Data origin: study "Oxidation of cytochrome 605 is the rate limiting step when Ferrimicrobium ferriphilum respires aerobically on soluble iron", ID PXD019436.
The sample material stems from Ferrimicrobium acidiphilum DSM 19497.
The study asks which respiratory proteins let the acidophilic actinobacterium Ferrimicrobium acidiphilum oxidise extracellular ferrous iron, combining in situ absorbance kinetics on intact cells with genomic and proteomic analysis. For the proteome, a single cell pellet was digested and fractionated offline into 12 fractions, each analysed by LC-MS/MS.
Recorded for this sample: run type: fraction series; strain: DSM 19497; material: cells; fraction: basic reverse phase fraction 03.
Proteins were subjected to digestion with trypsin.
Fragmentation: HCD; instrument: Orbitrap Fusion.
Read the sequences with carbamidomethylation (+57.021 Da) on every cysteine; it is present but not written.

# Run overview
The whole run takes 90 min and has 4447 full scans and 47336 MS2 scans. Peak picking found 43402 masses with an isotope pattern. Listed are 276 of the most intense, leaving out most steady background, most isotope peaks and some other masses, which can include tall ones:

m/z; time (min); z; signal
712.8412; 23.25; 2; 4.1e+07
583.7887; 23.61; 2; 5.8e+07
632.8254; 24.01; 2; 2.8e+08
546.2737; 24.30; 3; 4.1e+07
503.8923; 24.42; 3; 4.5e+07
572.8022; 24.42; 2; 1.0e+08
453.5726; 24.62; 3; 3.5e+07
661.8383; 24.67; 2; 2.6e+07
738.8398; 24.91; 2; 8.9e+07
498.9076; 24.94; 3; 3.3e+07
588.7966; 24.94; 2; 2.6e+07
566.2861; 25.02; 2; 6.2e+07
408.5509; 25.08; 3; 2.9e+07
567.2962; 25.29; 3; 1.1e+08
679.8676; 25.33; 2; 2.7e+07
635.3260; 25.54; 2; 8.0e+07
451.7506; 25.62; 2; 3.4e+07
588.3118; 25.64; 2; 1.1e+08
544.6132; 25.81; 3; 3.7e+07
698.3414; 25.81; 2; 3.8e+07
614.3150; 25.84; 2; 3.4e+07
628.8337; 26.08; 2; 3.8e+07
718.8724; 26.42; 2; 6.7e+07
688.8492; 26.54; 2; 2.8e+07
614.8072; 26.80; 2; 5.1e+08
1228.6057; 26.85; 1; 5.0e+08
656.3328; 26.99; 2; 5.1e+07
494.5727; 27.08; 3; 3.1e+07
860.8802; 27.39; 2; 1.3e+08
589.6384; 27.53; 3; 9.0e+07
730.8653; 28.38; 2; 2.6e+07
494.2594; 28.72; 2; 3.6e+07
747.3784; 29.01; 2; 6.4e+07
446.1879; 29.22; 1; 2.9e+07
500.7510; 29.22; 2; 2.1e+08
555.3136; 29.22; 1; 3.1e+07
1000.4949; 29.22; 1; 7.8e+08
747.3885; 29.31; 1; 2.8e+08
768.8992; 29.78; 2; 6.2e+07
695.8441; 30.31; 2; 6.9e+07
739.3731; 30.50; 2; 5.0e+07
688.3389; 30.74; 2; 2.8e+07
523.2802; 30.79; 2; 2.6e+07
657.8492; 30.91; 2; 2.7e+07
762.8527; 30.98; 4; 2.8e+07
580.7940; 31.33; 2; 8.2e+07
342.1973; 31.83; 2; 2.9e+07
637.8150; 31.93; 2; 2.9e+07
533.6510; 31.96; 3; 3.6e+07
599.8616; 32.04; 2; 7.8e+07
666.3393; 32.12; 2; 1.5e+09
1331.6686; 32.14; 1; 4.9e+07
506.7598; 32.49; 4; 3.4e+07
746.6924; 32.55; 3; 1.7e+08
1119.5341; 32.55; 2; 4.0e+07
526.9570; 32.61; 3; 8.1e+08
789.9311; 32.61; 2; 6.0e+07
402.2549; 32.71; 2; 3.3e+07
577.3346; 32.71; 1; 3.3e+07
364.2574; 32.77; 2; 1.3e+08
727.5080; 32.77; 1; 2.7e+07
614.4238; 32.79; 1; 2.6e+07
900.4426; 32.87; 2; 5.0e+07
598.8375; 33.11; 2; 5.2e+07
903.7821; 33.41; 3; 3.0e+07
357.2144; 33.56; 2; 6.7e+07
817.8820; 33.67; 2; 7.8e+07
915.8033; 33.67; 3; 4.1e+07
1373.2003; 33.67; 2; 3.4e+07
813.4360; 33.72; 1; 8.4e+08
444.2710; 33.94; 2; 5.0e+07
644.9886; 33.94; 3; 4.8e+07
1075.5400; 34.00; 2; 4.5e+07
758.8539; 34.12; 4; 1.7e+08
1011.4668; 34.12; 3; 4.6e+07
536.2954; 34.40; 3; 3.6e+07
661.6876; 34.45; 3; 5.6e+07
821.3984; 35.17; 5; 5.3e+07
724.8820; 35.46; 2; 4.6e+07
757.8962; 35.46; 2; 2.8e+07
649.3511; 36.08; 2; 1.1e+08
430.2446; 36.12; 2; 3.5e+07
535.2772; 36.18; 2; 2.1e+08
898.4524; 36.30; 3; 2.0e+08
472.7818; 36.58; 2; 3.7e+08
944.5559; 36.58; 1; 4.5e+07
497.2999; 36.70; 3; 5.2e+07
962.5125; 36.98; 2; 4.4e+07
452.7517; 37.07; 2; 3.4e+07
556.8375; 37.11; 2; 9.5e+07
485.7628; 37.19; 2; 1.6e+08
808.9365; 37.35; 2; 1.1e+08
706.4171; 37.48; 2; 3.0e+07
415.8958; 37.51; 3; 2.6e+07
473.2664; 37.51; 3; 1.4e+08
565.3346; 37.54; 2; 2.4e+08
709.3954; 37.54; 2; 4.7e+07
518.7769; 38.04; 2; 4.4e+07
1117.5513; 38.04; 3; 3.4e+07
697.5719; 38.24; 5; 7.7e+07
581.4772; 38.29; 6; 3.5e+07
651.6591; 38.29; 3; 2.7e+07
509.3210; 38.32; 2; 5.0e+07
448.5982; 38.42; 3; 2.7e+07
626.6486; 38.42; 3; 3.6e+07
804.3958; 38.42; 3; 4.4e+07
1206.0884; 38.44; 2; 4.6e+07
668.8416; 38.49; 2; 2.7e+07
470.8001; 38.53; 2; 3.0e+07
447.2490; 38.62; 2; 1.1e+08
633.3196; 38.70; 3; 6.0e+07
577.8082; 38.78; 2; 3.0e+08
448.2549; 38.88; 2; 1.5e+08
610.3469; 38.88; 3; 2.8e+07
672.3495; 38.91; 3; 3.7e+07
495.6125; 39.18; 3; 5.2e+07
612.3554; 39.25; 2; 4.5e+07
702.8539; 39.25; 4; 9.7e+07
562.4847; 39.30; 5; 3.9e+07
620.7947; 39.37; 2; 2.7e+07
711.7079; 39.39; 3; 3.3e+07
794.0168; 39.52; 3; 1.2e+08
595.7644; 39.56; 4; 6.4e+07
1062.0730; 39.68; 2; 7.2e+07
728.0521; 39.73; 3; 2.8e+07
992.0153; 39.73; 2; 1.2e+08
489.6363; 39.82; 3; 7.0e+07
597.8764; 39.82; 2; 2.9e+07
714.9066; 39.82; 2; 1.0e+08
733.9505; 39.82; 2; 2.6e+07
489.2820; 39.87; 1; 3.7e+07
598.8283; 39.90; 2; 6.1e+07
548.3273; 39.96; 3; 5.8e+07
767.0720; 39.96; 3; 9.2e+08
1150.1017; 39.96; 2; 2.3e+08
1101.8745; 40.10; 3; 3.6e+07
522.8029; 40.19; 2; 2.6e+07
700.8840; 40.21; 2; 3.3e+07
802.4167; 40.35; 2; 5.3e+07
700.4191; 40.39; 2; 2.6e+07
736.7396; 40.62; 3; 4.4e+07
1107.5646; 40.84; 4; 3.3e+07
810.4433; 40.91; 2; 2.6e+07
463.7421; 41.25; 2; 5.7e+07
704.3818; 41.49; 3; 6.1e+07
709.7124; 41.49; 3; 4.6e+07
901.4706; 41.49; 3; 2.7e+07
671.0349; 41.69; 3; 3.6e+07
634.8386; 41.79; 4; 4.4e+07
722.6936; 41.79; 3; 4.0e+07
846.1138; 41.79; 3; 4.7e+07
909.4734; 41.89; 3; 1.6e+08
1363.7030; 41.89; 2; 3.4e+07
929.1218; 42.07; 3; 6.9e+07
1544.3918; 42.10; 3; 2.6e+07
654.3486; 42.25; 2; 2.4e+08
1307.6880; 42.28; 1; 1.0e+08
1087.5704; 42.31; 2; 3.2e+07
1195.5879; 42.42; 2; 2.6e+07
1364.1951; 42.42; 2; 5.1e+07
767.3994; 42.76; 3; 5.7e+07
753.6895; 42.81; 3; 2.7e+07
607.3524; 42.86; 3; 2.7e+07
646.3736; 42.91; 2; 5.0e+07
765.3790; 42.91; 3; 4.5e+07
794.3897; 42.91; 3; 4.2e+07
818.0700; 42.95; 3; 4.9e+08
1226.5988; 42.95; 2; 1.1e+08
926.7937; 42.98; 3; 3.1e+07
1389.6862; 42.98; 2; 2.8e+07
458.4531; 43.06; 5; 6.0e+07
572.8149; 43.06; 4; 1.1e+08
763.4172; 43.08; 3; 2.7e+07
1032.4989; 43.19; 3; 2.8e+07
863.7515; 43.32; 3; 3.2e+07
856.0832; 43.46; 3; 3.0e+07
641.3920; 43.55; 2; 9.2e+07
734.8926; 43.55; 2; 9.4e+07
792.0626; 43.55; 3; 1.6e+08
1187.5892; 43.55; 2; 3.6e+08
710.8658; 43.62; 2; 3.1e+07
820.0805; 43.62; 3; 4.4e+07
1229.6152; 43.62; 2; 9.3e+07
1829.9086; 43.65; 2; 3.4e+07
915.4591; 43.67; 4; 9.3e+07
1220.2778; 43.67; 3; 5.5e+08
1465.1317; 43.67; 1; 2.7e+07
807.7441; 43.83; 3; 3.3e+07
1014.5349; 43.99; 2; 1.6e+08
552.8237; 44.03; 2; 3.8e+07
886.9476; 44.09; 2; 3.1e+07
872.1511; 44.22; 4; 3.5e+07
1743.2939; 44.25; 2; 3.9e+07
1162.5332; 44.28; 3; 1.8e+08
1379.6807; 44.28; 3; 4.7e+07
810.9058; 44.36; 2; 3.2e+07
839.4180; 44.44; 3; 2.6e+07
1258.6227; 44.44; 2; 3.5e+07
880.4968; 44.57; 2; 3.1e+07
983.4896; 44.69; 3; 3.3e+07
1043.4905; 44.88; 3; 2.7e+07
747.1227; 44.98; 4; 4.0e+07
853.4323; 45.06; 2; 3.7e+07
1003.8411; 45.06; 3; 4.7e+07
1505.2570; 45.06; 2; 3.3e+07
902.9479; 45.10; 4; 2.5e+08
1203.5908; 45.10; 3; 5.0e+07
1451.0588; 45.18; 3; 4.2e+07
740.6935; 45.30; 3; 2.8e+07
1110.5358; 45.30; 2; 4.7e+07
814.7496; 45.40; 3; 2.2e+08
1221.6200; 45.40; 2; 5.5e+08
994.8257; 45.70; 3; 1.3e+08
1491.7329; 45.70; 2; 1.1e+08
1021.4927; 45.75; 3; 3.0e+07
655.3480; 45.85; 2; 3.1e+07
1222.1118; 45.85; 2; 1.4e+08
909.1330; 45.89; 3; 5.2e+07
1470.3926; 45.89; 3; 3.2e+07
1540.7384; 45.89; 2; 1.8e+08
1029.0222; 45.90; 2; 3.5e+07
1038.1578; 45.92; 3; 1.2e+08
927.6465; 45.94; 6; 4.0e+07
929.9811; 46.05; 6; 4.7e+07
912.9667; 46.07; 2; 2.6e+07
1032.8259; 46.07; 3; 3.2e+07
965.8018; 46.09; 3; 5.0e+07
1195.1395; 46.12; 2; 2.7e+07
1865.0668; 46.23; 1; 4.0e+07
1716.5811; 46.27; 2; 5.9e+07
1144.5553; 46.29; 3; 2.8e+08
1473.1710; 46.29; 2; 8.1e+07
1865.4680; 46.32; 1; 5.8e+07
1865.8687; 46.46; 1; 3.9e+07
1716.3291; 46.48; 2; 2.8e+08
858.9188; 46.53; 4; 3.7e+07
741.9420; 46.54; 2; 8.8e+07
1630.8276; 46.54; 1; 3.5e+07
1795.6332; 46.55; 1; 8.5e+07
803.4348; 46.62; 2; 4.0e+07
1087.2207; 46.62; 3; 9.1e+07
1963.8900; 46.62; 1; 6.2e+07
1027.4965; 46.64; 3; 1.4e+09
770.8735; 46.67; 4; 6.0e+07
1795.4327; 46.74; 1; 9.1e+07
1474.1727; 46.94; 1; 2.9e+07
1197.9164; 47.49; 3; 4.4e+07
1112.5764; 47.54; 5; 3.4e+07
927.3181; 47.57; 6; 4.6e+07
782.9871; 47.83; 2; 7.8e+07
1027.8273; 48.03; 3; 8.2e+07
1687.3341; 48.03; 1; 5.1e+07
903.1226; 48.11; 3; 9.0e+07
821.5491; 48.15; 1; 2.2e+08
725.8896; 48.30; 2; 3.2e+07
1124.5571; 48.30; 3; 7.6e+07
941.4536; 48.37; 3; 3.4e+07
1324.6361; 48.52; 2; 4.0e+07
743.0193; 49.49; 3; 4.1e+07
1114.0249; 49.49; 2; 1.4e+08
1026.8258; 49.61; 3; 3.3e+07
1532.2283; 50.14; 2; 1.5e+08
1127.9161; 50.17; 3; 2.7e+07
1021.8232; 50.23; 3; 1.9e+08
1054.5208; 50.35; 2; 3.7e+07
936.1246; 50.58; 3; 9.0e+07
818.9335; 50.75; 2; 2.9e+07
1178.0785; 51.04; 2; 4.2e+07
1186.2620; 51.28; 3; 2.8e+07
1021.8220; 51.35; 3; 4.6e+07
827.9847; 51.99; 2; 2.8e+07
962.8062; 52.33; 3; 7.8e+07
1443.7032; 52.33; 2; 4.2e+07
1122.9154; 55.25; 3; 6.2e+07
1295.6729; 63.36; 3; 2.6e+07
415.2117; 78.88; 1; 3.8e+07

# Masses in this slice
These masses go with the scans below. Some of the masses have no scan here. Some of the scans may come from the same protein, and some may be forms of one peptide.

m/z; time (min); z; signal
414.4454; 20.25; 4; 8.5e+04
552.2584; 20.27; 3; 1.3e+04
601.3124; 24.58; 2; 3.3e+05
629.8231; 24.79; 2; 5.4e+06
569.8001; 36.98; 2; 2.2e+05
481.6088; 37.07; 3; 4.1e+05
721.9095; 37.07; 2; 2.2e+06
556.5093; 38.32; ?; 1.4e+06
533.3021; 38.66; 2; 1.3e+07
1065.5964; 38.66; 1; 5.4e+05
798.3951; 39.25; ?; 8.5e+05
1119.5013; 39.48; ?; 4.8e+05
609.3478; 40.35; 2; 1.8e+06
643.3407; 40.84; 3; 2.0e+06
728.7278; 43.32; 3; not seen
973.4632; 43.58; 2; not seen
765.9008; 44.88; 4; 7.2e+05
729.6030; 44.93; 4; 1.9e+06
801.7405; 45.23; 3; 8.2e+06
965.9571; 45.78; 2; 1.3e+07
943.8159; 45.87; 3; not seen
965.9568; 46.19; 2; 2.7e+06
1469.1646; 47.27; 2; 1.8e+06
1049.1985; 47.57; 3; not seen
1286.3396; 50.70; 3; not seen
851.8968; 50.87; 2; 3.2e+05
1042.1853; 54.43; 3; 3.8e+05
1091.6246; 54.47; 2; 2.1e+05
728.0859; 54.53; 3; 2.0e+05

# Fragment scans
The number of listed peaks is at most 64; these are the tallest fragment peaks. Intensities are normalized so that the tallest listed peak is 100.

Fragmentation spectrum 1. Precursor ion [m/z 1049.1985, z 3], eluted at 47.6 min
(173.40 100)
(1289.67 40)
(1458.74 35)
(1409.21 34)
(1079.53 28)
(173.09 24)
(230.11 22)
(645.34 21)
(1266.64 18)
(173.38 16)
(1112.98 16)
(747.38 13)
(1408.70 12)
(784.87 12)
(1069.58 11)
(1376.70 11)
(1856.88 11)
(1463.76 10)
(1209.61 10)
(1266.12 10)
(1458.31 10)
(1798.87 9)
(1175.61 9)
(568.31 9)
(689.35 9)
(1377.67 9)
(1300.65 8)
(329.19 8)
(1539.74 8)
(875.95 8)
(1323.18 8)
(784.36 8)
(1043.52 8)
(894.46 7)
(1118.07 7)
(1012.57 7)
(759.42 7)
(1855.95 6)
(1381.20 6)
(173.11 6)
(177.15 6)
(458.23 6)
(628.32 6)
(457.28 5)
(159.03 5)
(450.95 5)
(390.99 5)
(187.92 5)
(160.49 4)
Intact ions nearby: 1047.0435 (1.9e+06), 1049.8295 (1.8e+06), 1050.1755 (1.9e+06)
Call: TQVGDILWRPTDEGLSSPLGQFFAAEGPR picked at isotope +1 (confidence 0.90)
Protein: Acetyl-coenzyme A synthetase (acsA3, A0A0D8FSF9)
Peak labels:
mz,ion
230.11,b2
329.19,y3
458.23,y4
645.34,y12++
747.38,y7
875.95,b16-H2O++
894.46,y8
1069.58,b9
1079.53,y10
1209.61,y22++
1266.12,y23++
1289.67,y12
1376.70,y13
1408.70,b26++
1409.21,b26++ isotope
1855.95,b17

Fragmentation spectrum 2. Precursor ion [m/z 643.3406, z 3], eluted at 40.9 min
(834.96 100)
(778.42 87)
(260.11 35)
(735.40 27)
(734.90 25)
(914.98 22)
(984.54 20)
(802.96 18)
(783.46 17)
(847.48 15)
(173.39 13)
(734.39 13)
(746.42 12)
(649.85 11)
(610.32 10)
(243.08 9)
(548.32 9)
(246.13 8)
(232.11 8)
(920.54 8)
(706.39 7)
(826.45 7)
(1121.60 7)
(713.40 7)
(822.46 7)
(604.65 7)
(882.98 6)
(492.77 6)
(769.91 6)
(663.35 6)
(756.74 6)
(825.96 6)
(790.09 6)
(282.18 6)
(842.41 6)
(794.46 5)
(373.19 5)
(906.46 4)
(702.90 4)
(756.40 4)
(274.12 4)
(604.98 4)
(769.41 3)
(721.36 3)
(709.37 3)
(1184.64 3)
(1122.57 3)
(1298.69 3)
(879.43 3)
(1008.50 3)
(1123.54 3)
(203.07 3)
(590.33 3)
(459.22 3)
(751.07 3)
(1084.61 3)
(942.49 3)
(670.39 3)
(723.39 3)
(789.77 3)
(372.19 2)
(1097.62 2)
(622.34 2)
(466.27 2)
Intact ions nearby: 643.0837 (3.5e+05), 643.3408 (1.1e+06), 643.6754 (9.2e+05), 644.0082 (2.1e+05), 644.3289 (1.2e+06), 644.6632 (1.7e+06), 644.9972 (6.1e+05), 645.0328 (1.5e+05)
Call: VCLSGLNSLHLADLM[+15.9949]IR (confidence 0.99)
Protein: Probable acetyl-CoA acetyltransferase (FEAC_16510, A0A0D8FTW0)
Peak labels:
mz,ion
232.11,a2
246.13,internal-CL-CO
260.11,b2
274.12,internal-CL
372.19,internal-SGLN
373.19,b3
492.77,y8++
548.32,y4
610.32,y16+++
649.85,y11++
663.35,y5
670.39,y6-CH4SO
702.90,y13-CH4SO++
706.39,y12++
734.39,y6
734.90,y13++
735.40,y13++ isotope
746.42,y14-CH4SO++
769.41,y14-H2O++
769.91,y14-NH3++
778.42,y14++
802.96,y15-CH4SO++
825.96,y15-H2O++
826.45,y15-NH3++
834.96,y15++
847.48,y7
882.98,y16-CH4SO++
906.46,y16-NH3++
914.98,y16++
920.54,y8-CH4SO
984.54,y8
1097.62,y9
1184.64,y10
1298.69,y11

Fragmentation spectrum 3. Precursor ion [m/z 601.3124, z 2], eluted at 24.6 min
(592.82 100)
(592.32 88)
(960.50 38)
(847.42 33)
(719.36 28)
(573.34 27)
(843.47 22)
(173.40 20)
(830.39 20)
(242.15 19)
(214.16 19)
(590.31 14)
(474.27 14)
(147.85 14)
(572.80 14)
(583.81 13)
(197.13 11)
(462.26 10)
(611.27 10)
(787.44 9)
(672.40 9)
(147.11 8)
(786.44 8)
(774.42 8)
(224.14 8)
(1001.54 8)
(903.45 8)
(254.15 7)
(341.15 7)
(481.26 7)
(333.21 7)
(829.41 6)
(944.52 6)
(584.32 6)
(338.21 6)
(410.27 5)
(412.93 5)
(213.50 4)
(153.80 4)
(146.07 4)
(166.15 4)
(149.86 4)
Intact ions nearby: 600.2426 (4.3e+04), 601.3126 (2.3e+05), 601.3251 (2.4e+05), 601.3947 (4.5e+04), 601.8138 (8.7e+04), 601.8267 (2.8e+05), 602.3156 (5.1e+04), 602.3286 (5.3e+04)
Call: EAGTGNVVEAVR (confidence 0.99)
Protein: Pyridoxal 5'-phosphate synthase subunit PdxS (pdxS, A0A0D8FYU8)
Peak labels:
mz,ion
341.15,b4-H2O
474.27,y4
573.34,y5
611.27,b7-H2O
672.40,y6
786.44,y7
843.47,y8
944.52,y9
1001.54,y10

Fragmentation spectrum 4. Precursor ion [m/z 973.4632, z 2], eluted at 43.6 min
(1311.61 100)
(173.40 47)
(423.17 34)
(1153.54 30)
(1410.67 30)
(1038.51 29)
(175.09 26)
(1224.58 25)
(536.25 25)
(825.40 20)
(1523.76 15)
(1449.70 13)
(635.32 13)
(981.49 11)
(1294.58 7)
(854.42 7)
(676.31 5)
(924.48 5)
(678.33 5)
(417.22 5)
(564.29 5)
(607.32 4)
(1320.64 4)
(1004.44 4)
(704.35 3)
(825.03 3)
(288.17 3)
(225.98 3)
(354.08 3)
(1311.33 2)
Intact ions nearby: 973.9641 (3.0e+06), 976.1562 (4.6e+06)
Call: GYW[+15.9949]LVSADGGVFNFGNAR (confidence 0.70)
Protein: Uncharacterized protein (FEAC_00480, A0A0D8FXQ7), if the peptide is right
Peak labels:
mz,ion
417.22,y4
423.17,b3
536.25,b4
564.29,y5
635.32,b5
678.33,y6
704.35,b6-H2O
825.40,y7
854.42,y16-H2O++
924.48,y8
981.49,y9
1004.44,b10-H2O
1038.51,y10
1153.54,y11
1224.58,y12
1294.58,y13-NH3
1311.61,y13
1410.67,y14
1523.76,y15

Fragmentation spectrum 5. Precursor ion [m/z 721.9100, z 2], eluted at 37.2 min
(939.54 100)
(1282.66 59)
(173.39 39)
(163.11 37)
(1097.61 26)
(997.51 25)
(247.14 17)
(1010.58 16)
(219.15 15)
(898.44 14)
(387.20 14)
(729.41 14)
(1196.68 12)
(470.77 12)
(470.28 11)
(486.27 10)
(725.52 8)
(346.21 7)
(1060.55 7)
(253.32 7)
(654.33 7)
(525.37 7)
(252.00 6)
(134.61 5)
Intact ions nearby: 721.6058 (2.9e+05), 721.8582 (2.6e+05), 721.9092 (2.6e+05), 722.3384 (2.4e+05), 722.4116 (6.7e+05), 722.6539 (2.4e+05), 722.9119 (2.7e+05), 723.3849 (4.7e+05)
Call: FVVSAPLGAALNQR (confidence 0.90)
Protein: Multidrug resistance protein Stp (stp1, A0A0D8FU50)
Peak labels:
mz,ion
219.15,a2
247.14,b2
346.21,b3
470.28,y9++
470.77,y9++ isotope
486.27,b5-H2O
729.41,y7
939.54,y9
1010.58,y10
1097.61,y11
1196.68,y12

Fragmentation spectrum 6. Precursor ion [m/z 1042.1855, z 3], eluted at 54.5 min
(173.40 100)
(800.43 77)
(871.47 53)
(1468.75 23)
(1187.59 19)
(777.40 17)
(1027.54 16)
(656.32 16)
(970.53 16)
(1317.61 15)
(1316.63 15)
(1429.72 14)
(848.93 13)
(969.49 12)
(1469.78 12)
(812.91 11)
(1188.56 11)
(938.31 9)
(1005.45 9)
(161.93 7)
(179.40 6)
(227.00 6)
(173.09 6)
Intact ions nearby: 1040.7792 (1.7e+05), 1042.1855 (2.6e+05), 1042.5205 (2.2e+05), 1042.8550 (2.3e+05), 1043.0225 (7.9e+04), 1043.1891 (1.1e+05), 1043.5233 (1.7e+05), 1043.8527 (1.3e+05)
Call: IDAGDIAPTNLACAVAAALECGVAPEALQSR (confidence 0.90)
Protein: UDP-N-acetylmuramoyl-tripeptide--D-alanyl-D-alanine ligase (murF, A0A0D8FU40)
Peak labels:
mz,ion
656.32,b7
777.40,y15-H2O++
800.43,y7
812.91,y16-H2O++
871.47,y8
970.53,y9
1027.54,y10
1187.59,y11
1316.63,y12
1429.72,y13

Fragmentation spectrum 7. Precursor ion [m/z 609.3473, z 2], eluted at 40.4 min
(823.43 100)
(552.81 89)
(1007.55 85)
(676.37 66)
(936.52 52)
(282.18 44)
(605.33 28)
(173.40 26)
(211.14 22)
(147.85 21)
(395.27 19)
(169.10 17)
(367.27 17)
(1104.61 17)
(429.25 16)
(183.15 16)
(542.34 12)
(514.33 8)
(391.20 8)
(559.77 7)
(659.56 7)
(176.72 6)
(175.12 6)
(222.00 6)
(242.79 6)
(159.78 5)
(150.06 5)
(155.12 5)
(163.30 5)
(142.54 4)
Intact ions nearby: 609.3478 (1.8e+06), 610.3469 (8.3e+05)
Call: LPALFATISER (confidence 0.99)
Protein: DUF885 domain-containing protein (FEAC_28530, A0A0D8FQJ5)
Peak labels:
mz,ion
169.10,internal-PA
175.12,y1
183.15,a2
211.14,b2
282.18,b3
367.27,a4
391.20,y3
395.27,b4
429.25,internal-PALF
542.34,b5
552.81,y10++
605.33,y5
676.37,y6
823.43,y7
936.52,y8
1007.55,y9
1104.61,y10

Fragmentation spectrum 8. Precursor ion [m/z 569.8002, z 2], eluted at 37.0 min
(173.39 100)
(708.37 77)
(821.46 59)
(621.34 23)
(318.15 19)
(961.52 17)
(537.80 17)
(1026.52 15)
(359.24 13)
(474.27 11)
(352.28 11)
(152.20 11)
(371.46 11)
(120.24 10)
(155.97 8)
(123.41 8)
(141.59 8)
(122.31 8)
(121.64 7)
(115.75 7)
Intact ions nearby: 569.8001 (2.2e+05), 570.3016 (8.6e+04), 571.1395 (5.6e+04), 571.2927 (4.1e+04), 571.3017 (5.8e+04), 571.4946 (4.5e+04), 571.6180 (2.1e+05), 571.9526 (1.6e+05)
Call: LGM[+15.9949]LSFDALR (confidence 0.99)
Protein: DUF885 domain-containing protein (FEAC_28530, A0A0D8FQJ5)
Peak labels:
mz,ion
318.15,b3
359.24,y3
474.27,y4
537.80,p-CH4SO++
621.34,y5
708.37,y6
821.46,y7

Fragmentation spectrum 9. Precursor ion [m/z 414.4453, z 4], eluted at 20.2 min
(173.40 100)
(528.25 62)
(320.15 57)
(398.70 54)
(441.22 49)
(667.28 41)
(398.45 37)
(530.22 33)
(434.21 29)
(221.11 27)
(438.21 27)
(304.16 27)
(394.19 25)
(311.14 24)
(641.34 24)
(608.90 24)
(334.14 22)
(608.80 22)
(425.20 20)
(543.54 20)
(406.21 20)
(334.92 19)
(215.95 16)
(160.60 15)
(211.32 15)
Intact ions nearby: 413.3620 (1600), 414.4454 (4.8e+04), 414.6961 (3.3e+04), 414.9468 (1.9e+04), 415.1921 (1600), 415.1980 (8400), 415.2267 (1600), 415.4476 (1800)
Call: ERQ[+0.9840]DHLSM[+15.9949]LSHER (confidence 0.95)
Protein: Probable acetyl-CoA acetyltransferase (FEAC_16510, A0A0D8FTW0)
Peak labels:
mz,ion
221.11,y3++
304.16,y2
334.14,b5++
398.45,p-CH4SO++++
398.70,p-CH4SO++++ isotope
406.21,y7-CH4SO++
425.20,b7-H2O++
434.21,b7++
438.21,y7++
441.22,y3
528.25,y4
530.22,b4
641.34,y5
667.28,b5

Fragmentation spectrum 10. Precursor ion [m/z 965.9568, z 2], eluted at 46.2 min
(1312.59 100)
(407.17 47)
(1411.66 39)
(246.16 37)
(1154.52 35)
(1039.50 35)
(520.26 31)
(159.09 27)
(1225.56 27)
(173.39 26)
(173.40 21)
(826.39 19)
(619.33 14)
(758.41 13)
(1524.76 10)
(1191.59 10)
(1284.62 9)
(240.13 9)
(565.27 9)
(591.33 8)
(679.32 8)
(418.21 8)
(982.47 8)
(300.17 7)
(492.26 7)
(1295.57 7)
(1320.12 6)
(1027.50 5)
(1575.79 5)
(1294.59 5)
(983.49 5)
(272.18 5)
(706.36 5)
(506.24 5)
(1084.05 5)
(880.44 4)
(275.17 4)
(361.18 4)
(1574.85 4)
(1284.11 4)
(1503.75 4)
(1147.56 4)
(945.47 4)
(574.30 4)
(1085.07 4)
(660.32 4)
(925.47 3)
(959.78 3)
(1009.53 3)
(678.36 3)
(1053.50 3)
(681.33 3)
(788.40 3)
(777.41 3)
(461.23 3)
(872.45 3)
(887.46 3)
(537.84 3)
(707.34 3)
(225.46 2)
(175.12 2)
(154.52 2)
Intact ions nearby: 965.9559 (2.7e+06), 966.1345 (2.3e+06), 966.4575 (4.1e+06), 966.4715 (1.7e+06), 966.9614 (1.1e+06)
Call: GYWLVSADGGVFNFGN[+0.9840]AR (confidence 0.99)
Protein: Uncharacterized protein (FEAC_00480, A0A0D8FXQ7)
Peak labels:
mz,ion
159.09,imm W
175.12,y1
246.16,y2
272.18,internal-WL-CO
300.17,internal-WL
361.18,y3
407.17,b3
418.21,y4
492.26,a4
520.26,b4
565.27,y5
591.33,a5
619.33,b5
678.36,a6
679.32,y6
706.36,b6
826.39,y7
982.47,y9
1039.50,y10
1154.52,y11
1225.56,y12
1294.59,y13-H2O
1295.57,y13-NH3
1312.59,y13
1411.66,y14
1524.76,y15

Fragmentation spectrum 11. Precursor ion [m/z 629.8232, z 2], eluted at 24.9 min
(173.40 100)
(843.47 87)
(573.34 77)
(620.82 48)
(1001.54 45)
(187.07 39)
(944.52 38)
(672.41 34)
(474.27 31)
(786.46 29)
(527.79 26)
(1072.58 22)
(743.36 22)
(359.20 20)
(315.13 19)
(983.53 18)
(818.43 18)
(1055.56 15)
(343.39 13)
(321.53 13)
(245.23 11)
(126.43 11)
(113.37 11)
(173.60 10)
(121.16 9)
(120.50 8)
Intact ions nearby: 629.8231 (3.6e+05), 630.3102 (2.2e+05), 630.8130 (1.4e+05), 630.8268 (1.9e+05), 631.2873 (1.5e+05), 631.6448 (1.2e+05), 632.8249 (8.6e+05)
Against scan 3, this peptide measures about 57.02 Da heavier. Shared peaks include that scan's y4, y5, y6, y7, y8, y9 and y10.
Call: GEAGTGNVVEAVR (confidence 0.99)
Protein: Pyridoxal 5'-phosphate synthase subunit PdxS (pdxS, A0A0D8FYU8)
Peak labels:
mz,ion
187.07,b2
315.13,b4
474.27,y4
527.79,y11-H2O++
573.34,y5
620.82,p-H2O++
672.41,y6
786.46,y7
843.47,y8
944.52,y9
983.53,y10-H2O
1001.54,y10
1055.56,y11-NH3
1072.58,y11

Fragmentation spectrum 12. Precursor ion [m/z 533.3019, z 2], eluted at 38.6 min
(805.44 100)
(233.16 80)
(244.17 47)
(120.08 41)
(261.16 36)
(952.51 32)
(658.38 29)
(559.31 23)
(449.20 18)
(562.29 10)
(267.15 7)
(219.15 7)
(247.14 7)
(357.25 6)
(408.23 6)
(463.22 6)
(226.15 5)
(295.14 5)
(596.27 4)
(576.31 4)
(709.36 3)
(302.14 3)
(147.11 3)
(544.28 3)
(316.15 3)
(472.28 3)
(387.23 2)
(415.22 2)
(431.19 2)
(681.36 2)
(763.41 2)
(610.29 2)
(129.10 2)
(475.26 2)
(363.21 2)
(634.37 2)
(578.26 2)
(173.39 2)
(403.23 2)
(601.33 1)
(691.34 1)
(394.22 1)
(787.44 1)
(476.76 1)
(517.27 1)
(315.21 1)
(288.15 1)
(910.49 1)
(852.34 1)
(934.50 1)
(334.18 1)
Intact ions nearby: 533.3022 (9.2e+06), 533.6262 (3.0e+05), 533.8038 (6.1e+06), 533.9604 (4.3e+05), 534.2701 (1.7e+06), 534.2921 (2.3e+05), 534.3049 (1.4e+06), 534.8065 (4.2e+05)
Call: IFFVSDIPK (confidence 0.99)
Protein: Acetyl-coenzyme A synthetase (acsA3, A0A0D8FSF9)
Peak labels:
mz,ion
120.08,imm F
129.10,y1-H2O
147.11,y1
219.15,internal-FV-CO
226.15,y2-H2O
233.16,a2
244.17,y2
247.14,internal-FV
261.16,b2
267.15,internal-FF-CO
295.14,internal-FF
302.14,internal-VSD
316.15,internal-SDI
334.18,internal-FVS
357.25,y3
394.22,internal-FFV
403.23,y7++
408.23,b3
415.22,internal-VSDI
449.20,internal-FVSD
472.28,y4
476.76,y8++
559.31,y5
658.38,y6
681.36,a6
691.34,b6-H2O
709.36,b6
787.44,y7-H2O
805.44,y7
934.50,y8-H2O
952.51,y8

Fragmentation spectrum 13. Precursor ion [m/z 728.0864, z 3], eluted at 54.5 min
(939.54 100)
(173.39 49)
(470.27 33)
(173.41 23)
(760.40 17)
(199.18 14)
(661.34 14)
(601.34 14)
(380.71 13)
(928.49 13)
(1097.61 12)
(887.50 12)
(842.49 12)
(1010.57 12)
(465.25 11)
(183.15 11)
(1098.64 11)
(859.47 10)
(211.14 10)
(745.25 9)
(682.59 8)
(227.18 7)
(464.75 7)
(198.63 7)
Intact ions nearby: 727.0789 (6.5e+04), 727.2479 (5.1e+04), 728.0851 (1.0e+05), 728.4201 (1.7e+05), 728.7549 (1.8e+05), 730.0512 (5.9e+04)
Against scan 5, the neutral mass is about 739.43 Da heavier. Recurring here: scan 5's y9, y9++, y10 and y11.
Call: LLPLTAMFVVSAPLGAALNQR (confidence 0.90)
Protein: Multidrug resistance protein Stp (stp1, A0A0D8FU50)
Peak labels:
mz,ion
183.15,internal-LP-CO
199.18,a2
211.14,internal-LP
227.18,b2
470.27,y9++
601.34,y5
661.34,internal-PLTAMF
842.49,y8
887.50,b8
939.54,y9
1010.57,y10
1097.61,y11

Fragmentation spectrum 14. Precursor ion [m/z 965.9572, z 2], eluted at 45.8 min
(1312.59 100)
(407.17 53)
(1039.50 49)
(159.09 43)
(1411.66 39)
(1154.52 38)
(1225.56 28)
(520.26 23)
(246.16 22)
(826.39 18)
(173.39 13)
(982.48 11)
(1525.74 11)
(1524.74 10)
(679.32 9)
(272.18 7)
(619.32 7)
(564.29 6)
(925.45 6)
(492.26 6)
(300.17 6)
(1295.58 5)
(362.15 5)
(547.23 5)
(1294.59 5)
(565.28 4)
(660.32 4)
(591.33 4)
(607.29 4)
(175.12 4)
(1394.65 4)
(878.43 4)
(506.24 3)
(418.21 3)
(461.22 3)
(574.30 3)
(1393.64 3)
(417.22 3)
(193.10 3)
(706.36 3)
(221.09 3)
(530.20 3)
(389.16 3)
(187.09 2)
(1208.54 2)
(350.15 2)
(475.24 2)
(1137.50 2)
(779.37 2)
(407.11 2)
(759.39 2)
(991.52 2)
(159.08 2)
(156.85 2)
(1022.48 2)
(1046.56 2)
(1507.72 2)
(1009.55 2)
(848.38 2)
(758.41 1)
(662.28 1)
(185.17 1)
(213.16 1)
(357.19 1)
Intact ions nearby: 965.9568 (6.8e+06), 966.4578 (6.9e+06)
The same precursor as scan 10 and at about the same time. A modification may sit on another residue here, which would move the fragments between the two sites. Shared peaks include that scan's y7, y9, y10, y11, y12, y13, y14 and y15.
Call: GYWLVSADGGVFN[+0.9840]FGNAR (confidence 0.70); or GYWLVSADGGVFNFGN[+0.9840]AR (confidence 0.30)
Positional isomers that this scan does not fully resolve.
Protein: Uncharacterized protein (FEAC_00480, A0A0D8FXQ7)
Peak labels, assuming the first:
mz,ion
159.08,internal-SA
159.09,imm W
175.12,y1
185.17,internal-LV-CO
193.10,a2
213.16,internal-LV
221.09,b2
246.16,y2
272.18,internal-WL-CO
300.17,internal-WL
350.15,internal-YW
389.16,b3-H2O
407.17,b3
417.22,y4
492.26,a4
520.26,b4
564.29,y5
591.33,a5
619.32,b5
679.32,y6
706.36,b6
759.39,b7-H2O
826.39,y7
925.45,y8
982.48,y9
1039.50,y10
1137.50,y11-NH3
1154.52,y11
1208.54,y12-NH3
1225.56,y12
1294.59,y13-H2O
1295.58,y13-NH3
1312.59,y13
1393.64,y14-H2O
1394.65,y14-H2O isotope
1411.66,y14
1507.72,y15-NH3
1524.74,y15
1525.74,y15 isotope

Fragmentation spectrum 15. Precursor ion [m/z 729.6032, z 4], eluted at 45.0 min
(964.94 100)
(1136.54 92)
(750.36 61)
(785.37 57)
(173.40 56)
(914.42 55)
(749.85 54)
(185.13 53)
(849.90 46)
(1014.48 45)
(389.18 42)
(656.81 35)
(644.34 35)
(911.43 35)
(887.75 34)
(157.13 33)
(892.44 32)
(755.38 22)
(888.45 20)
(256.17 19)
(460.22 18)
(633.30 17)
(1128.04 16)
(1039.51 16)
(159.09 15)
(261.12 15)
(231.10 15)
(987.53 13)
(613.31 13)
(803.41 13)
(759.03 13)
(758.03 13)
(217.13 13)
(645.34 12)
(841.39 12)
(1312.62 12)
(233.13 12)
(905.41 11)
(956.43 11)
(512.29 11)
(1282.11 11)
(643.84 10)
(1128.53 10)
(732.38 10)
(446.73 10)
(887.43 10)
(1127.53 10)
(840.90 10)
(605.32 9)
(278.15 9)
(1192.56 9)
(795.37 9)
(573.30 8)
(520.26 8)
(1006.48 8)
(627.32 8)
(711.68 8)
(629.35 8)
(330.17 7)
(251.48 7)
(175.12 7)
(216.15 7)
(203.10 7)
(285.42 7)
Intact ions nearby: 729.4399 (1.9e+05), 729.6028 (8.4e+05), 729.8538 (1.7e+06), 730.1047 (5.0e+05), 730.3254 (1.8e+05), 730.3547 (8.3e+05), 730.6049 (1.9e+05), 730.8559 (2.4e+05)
Call: ALAPYQPFVTEEAWSWFHQDSIHR (confidence 0.99)
Protein: Valine--tRNA ligase (valS, A0A0D8FVX9)
Peak labels:
mz,ion
157.13,a2
159.09,imm W
175.12,y1
185.13,b2
203.10,internal-TE-CO
231.10,internal-TE
233.13,internal-PY-CO
256.17,b3
261.12,internal-PY
330.17,internal-VTE
389.18,internal-PYQ
446.73,y7++
460.22,internal-APYQ
512.29,y4
520.26,y8++
627.32,y5
633.30,internal-PYQPF
644.34,b6
656.81,y10++
732.38,internal-PYQPFV
749.85,y11++
750.36,y11++ isotope
755.38,y6
758.03,y18+++
785.37,y12++
840.90,y13-H2O++
849.90,y13++
887.43,y21+++
892.44,y7
905.41,y14-H2O++
914.42,y14++
956.43,y15-NH3++
964.94,y15++
987.53,b9
1014.48,y16++
1039.51,y8
1127.53,y18-H2O++
1128.04,y18-H2O++ isotope
1136.54,y18++
1282.11,y20++
1312.62,y10

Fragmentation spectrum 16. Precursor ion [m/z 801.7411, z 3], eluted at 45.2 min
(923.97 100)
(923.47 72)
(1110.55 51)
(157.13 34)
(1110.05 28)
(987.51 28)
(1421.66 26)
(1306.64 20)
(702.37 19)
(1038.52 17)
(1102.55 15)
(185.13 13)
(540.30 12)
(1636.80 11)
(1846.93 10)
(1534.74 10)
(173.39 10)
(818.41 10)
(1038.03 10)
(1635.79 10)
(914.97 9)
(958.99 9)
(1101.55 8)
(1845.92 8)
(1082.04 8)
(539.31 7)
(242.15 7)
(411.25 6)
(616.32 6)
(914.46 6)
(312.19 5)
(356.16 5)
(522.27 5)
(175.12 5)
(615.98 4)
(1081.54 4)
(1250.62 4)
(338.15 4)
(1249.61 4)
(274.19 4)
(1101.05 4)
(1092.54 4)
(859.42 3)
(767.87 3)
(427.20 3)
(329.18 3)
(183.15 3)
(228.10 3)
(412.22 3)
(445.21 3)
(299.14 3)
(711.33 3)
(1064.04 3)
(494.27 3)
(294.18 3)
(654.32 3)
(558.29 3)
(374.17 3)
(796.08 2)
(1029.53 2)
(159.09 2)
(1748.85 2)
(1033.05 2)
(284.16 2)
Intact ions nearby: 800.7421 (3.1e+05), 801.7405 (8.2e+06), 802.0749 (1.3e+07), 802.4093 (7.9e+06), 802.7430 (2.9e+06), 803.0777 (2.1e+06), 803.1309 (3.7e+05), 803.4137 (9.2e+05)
Call: AIGSTGAPLTIDGFDWVYQHVR (confidence 0.99)
Protein: Acetyl-coenzyme A synthetase (acsA3, A0A0D8FSF9)
Peak labels:
mz,ion
157.13,a2
159.09,imm W
175.12,y1
185.13,b2
242.15,b3
274.19,y2
294.18,internal-PLT-H2O
312.19,internal-PLT
329.18,b4
411.25,y3
412.22,b5-H2O
494.27,y7++
539.31,y4
558.29,b7
702.37,y5
711.33,y11++
767.87,y12++
796.08,p-NH3+++
818.41,y13++
914.46,y15-H2O++
914.97,y15-NH3++
923.47,y15++
923.97,y15++ isotope
958.99,y16++
987.51,y7
1038.03,y18++
1038.52,y18++ isotope
1081.54,y19++
1082.04,y19++ isotope
1101.05,y20-H2O++
1101.55,y20-NH3++
1102.55,y8
1110.05,y20++
1110.55,y20++ isotope
1249.61,y9
1250.62,y9 isotope
1306.64,y10
1421.66,y11
1534.74,y12
1635.79,y13
1636.80,y13 isotope
1845.92,y15
1846.93,b18-H2O

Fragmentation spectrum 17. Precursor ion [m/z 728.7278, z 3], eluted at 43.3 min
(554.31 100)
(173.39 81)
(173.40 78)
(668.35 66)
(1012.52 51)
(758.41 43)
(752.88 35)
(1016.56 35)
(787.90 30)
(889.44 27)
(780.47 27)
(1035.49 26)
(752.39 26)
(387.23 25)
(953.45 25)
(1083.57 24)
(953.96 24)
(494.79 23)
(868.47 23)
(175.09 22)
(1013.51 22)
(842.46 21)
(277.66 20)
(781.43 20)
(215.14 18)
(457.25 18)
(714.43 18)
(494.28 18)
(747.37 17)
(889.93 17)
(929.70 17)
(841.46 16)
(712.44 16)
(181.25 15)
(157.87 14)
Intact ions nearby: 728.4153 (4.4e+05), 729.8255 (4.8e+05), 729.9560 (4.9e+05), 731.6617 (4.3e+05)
Call: ELPTVTTVIFAGSSLNPPQGR (confidence 0.90)
Protein: Acetyl-coenzyme A synthetase (acsA3, A0A0D8FSF9)
Peak labels:
mz,ion
215.14,a2
277.66,y5++
457.25,y4
554.31,y5
668.35,y6
781.43,y7
841.46,b8
868.47,y8
1012.52,y10
1083.57,y11

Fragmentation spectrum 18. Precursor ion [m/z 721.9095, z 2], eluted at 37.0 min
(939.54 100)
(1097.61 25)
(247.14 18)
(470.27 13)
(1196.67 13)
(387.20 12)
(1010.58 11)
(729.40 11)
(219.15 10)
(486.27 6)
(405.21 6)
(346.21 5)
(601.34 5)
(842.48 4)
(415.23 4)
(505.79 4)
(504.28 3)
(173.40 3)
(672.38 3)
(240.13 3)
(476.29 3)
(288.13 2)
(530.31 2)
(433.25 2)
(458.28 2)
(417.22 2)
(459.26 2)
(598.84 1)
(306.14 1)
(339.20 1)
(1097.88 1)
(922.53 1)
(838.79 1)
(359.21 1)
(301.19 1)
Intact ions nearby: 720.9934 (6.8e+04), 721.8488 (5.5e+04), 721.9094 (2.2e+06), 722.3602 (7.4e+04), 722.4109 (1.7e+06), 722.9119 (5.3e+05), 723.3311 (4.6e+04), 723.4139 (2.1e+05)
The same precursor as scan 5 and at about the same time. Recurring here: scan 5's b2, b3, y7, y9, y9++, y10, y11 and y12.
Call: FVVSAPLGAALNQR (confidence 0.99)
Protein: Multidrug resistance protein Stp (stp1, A0A0D8FU50)
Peak labels:
mz,ion
219.15,a2
247.14,b2
339.20,internal-APLG
346.21,b3
415.23,b4-H2O
417.22,y3
433.25,b4
470.27,y9++
476.29,a5
486.27,b5-H2O
504.28,b5
505.79,y10++
530.31,y4
598.84,y12++
672.38,y6
729.40,y7
842.48,b9
939.54,y9
1010.58,y10
1097.61,y11
1196.67,y12

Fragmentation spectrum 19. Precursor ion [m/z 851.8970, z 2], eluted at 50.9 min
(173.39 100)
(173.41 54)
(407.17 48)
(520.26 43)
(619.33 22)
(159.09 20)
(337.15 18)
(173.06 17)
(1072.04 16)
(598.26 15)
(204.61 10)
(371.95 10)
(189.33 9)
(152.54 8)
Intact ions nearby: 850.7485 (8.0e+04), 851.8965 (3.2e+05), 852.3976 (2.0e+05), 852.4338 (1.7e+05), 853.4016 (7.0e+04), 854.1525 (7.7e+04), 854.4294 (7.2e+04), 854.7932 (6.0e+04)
Against scan 10, this peptide measures about 228.12 Da lighter. The peaks in common include scan 10's b3, b4 and b5. Moved by the same mass: that scan's y5 to 337.15 (y3 here), y7 to 598.26 (y5 here).
Call: GYWLVSADGGVFNFGN (confidence 0.90)
Protein: Uncharacterized protein (FEAC_00480, A0A0D8FXQ7)
Peak labels:
mz,ion
159.09,imm W
173.06,y2-NH3
337.15,y3
407.17,b3
520.26,b4
598.26,y5
619.33,b5

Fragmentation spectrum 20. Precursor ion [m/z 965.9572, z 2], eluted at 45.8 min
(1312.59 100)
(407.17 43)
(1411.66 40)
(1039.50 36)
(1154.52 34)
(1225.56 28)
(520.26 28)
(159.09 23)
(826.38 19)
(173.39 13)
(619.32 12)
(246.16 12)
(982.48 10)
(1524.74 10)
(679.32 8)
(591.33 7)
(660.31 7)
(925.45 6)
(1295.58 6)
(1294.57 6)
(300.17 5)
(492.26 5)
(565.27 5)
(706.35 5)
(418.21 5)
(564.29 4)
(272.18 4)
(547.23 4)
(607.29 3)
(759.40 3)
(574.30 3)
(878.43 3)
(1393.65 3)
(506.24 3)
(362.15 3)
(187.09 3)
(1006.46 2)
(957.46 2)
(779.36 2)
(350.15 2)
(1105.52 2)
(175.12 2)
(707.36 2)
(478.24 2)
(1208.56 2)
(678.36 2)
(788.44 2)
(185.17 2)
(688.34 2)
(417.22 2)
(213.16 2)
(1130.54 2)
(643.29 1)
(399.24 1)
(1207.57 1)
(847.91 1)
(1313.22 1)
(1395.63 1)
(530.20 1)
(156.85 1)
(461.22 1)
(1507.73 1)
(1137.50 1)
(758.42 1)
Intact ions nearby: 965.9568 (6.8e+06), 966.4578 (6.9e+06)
The same precursor as scan 10 and at about the same time. Shared peaks include that scan's y7, y9, y10, y11, y12, y13, y14 and y15.
Call: GYWLVSADGGVFNFGN[+0.9840]AR (confidence 0.90); or GYWLVSADGGVFN[+0.9840]FGNAR (confidence 0.05)
Positional isomers that this scan does not fully resolve.
Protein: Uncharacterized protein (FEAC_00480, A0A0D8FXQ7)
Peak labels, assuming the first:
mz,ion
159.09,imm W
175.12,y1
185.17,internal-LV-CO
213.16,internal-LV
246.16,y2
272.18,internal-WL-CO
300.17,internal-WL
350.15,internal-YW
399.24,internal-WLV
407.17,b3
418.21,y4
492.26,a4
520.26,b4
565.27,y5
591.33,a5
619.32,b5
679.32,y6
688.34,b6-H2O
826.38,y7
925.45,y8
982.48,y9
1006.46,b10
1039.50,y10
1105.52,b11
1137.50,y11-NH3
1154.52,y11
1225.56,y12
1294.57,y13-H2O
1295.58,y13-H2O isotope
1312.59,y13
1393.65,y14-H2O
1411.66,y14
1524.74,y15

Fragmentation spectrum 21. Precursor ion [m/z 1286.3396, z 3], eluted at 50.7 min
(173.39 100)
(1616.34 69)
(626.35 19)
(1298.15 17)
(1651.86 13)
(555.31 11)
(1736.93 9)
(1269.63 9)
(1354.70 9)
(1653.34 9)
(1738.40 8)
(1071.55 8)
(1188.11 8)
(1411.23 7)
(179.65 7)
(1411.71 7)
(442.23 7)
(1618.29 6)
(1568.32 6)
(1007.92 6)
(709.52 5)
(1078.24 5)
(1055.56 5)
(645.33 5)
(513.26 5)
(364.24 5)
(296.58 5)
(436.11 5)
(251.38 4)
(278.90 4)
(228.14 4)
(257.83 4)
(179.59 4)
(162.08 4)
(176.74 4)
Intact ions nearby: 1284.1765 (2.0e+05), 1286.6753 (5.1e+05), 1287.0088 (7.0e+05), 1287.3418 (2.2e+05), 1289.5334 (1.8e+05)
Call: AAELGLAPLAEIIGYGQVAGPDTSLLHQPSNAIN[+0.9840]DALR (confidence 0.40); or AAELGLAPLAEIIGYGQVAGPDTSLLHQPSN[+0.9840]AINDALR (confidence 0.35)
Positional isomers that this scan does not fully resolve.
Protein: Probable acetyl-CoA acetyltransferase (FEAC_16510, A0A0D8FTW0), if the peptide is right
Peak labels, assuming the first:
mz,ion
364.24,internal-LLH
442.23,b5
555.31,b6
626.35,b7
1071.55,y10
1188.11,y23++
1269.63,y24++
1298.15,y25++
1354.70,y26++
1411.23,y27++
1616.34,y31++
1651.86,y32++
1736.93,y34++

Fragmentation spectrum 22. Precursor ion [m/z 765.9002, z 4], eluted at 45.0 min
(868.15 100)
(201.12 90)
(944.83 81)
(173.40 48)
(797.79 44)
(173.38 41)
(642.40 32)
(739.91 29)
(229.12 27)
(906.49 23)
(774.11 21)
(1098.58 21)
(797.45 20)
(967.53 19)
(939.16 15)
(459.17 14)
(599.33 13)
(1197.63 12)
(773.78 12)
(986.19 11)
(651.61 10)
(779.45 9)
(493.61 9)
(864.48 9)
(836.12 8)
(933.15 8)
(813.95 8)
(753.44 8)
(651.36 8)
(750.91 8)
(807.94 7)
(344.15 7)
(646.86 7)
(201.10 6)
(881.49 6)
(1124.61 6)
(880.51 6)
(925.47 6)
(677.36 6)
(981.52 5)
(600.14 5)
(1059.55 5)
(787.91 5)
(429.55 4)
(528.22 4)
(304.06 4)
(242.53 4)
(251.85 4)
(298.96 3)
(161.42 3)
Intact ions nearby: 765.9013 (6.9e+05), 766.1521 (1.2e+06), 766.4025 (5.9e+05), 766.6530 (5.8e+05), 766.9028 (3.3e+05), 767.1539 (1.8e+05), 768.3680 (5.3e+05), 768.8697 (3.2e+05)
Call: DIDDPDAPIRVEVFPAIVMSTHPLASVR (confidence 0.90)
Protein: Homoserine dehydrogenase (hom, A0A0D8FWB7)
Peak labels:
mz,ion
201.12,a2
229.12,b2
344.15,b3
459.17,b4
493.61,y14+++
599.33,y11++
642.40,y6
646.86,y12-H2O++
739.91,y14++
773.78,y21+++
774.11,y21+++ isotope
779.45,y7
797.45,y22+++
797.79,y22+++ isotope
868.15,y24+++
880.51,y8
906.49,y25+++
944.83,y26+++
967.53,y9
1098.58,y10
1197.63,y11

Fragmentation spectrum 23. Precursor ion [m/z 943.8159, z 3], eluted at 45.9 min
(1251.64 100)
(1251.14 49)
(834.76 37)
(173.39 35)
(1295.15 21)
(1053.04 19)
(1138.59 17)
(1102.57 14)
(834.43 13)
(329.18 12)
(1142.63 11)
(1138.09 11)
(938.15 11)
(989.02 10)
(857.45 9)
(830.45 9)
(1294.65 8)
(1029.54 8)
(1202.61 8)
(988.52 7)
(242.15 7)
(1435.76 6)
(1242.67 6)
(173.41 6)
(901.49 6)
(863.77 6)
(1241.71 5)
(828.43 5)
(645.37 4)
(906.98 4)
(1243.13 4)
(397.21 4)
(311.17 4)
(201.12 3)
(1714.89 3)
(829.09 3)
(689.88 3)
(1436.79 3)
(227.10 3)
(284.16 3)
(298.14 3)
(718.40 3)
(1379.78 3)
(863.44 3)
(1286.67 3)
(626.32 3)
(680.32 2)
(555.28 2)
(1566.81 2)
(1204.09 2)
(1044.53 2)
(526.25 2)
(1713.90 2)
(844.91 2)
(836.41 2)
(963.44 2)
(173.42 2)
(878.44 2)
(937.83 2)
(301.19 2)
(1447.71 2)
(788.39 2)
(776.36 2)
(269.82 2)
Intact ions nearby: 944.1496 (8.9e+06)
Call: AGLSPEAVEYVFMGHVLQAGQGQITAR (confidence 0.99)
Protein: Probable acetyl-CoA acetyltransferase (FEAC_16510, A0A0D8FTW0)
Peak labels:
mz,ion
201.12,internal-LS
227.10,internal-PE
242.15,b3
298.14,internal-PEA
301.19,a4
311.17,b4-H2O
329.18,b4
397.21,internal-PEAV
526.25,internal-PEAVE
555.28,b6
626.32,b7
645.37,y6
689.88,y13++
718.40,y14++
830.45,y8
836.41,b9-H2O
857.45,y16++
863.44,y24+++
901.49,y9
906.98,y17++
938.15,p-NH3+++
988.52,y18++
989.02,y18++ isotope
1029.54,y10
1044.53,y19-NH3++
1053.04,y19++
1102.57,y20++
1138.09,y21++
1138.59,y21++ isotope
1142.63,y11
1202.61,y22++
1241.71,y12
1251.14,y23++
1251.64,y23++ isotope
1294.65,y24++
1295.15,y24++ isotope
1566.81,y15
1713.90,y16

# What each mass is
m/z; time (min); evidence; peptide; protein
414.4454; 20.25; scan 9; ERQ[+0.9840]DHLSM[+15.9949]LSHER; Probable acetyl-CoA acetyltransferase (A0A0D8FTW0)
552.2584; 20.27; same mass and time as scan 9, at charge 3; ERQ[+0.9840]DHLSM[+15.9949]LSHER; Probable acetyl-CoA acetyltransferase (A0A0D8FTW0)
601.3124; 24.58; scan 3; EAGTGNVVEAVR; pdxS
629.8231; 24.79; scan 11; GEAGTGNVVEAVR; pdxS
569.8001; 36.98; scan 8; LGM[+15.9949]LSFDALR; DUF885 domain-containing protein (A0A0D8FQJ5)
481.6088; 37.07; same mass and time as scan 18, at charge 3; FVVSAPLGAALNQR; stp1
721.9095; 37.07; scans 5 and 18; FVVSAPLGAALNQR; stp1
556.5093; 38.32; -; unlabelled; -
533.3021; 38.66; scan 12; IFFVSDIPK; acsA3
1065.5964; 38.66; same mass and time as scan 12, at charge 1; IFFVSDIPK; acsA3
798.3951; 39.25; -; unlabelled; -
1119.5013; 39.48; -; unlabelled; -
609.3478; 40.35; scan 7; LPALFATISER; DUF885 domain-containing protein (A0A0D8FQJ5)
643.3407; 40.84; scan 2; VCLSGLNSLHLADLM[+15.9949]IR; Probable acetyl-CoA acetyltransferase (A0A0D8FTW0)
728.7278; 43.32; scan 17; ELPTVTTVIFAGSSLNPPQGR; acsA3
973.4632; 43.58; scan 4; GYW[+15.9949]LVSADGGVFNFGNAR (uncertain); Uncharacterized protein (A0A0D8FXQ7), if the peptide is right
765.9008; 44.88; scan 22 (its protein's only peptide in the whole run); DIDDPDAPIRVEVFPAIVMSTHPLASVR; hom (rests on one peptide)
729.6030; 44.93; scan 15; ALAPYQPFVTEEAWSWFHQDSIHR; valS
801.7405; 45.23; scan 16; AIGSTGAPLTIDGFDWVYQHVR; acsA3
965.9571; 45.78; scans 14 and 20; GYWLVSADGGVFNFGN[+0.9840]AR (site uncertain); Uncharacterized protein (A0A0D8FXQ7)
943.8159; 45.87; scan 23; AGLSPEAVEYVFMGHVLQAGQGQITAR; Probable acetyl-CoA acetyltransferase (A0A0D8FTW0)
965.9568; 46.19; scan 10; GYWLVSADGGVFNFGN[+0.9840]AR; Uncharacterized protein (A0A0D8FXQ7)
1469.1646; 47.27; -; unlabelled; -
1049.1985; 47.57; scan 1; TQVGDILWRPTDEGLSSPLGQFFAAEGPR picked at isotope +1; acsA3
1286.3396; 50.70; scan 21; AAELGLAPLAEIIGYGQVAGPDTSLLHQPSNAIN[+0.9840]DALR (only a guess); Probable acetyl-CoA acetyltransferase (A0A0D8FTW0), if the peptide is right
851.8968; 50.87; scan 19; GYWLVSADGGVFNFGN; Uncharacterized protein (A0A0D8FXQ7)
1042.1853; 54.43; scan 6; IDAGDIAPTNLACAVAAALECGVAPEALQSR; murF
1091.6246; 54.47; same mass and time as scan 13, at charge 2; LLPLTAMFVVSAPLGAALNQR; stp1
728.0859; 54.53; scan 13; LLPLTAMFVVSAPLGAALNQR; stp1

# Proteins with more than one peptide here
- Scans 1, 12, 16 and 17: 4 peptides of Acetyl-coenzyme A synthetase (acsA3, A0A0D8FSF9). These scans cover residues 2-30, 214-234, 382-403 and 593-601 of its 648 residues.
- Scans 2, 9 and 23: 3 peptides of Probable acetyl-CoA acetyltransferase (FEAC_16510, A0A0D8FTW0). These scans cover residues 41-67, 87-103 and 173-185 of its 393 residues. Scan 21 may belong here too.
- Scans 3 and 11: 2 peptides of Pyridoxal 5'-phosphate synthase subunit PdxS (pdxS, A0A0D8FYU8). These scans cover residues 152-164 of its 295 residues.
- Scans 5, 13 and 18: 2 peptides of Multidrug resistance protein Stp (stp1, A0A0D8FU50). These scans cover residues 312-332 of its 523 residues.
- Scans 7 and 8: 2 peptides of DUF885 domain-containing protein (FEAC_28530, A0A0D8FQJ5). These scans cover residues 143-153 and 453-462 of its 570 residues.
- Scans 10, 14, 19 and 20: 2 peptides of Uncharacterized protein (FEAC_00480, A0A0D8FXQ7). These scans cover residues 153-170 of its 644 residues. Scan 4 may belong here too.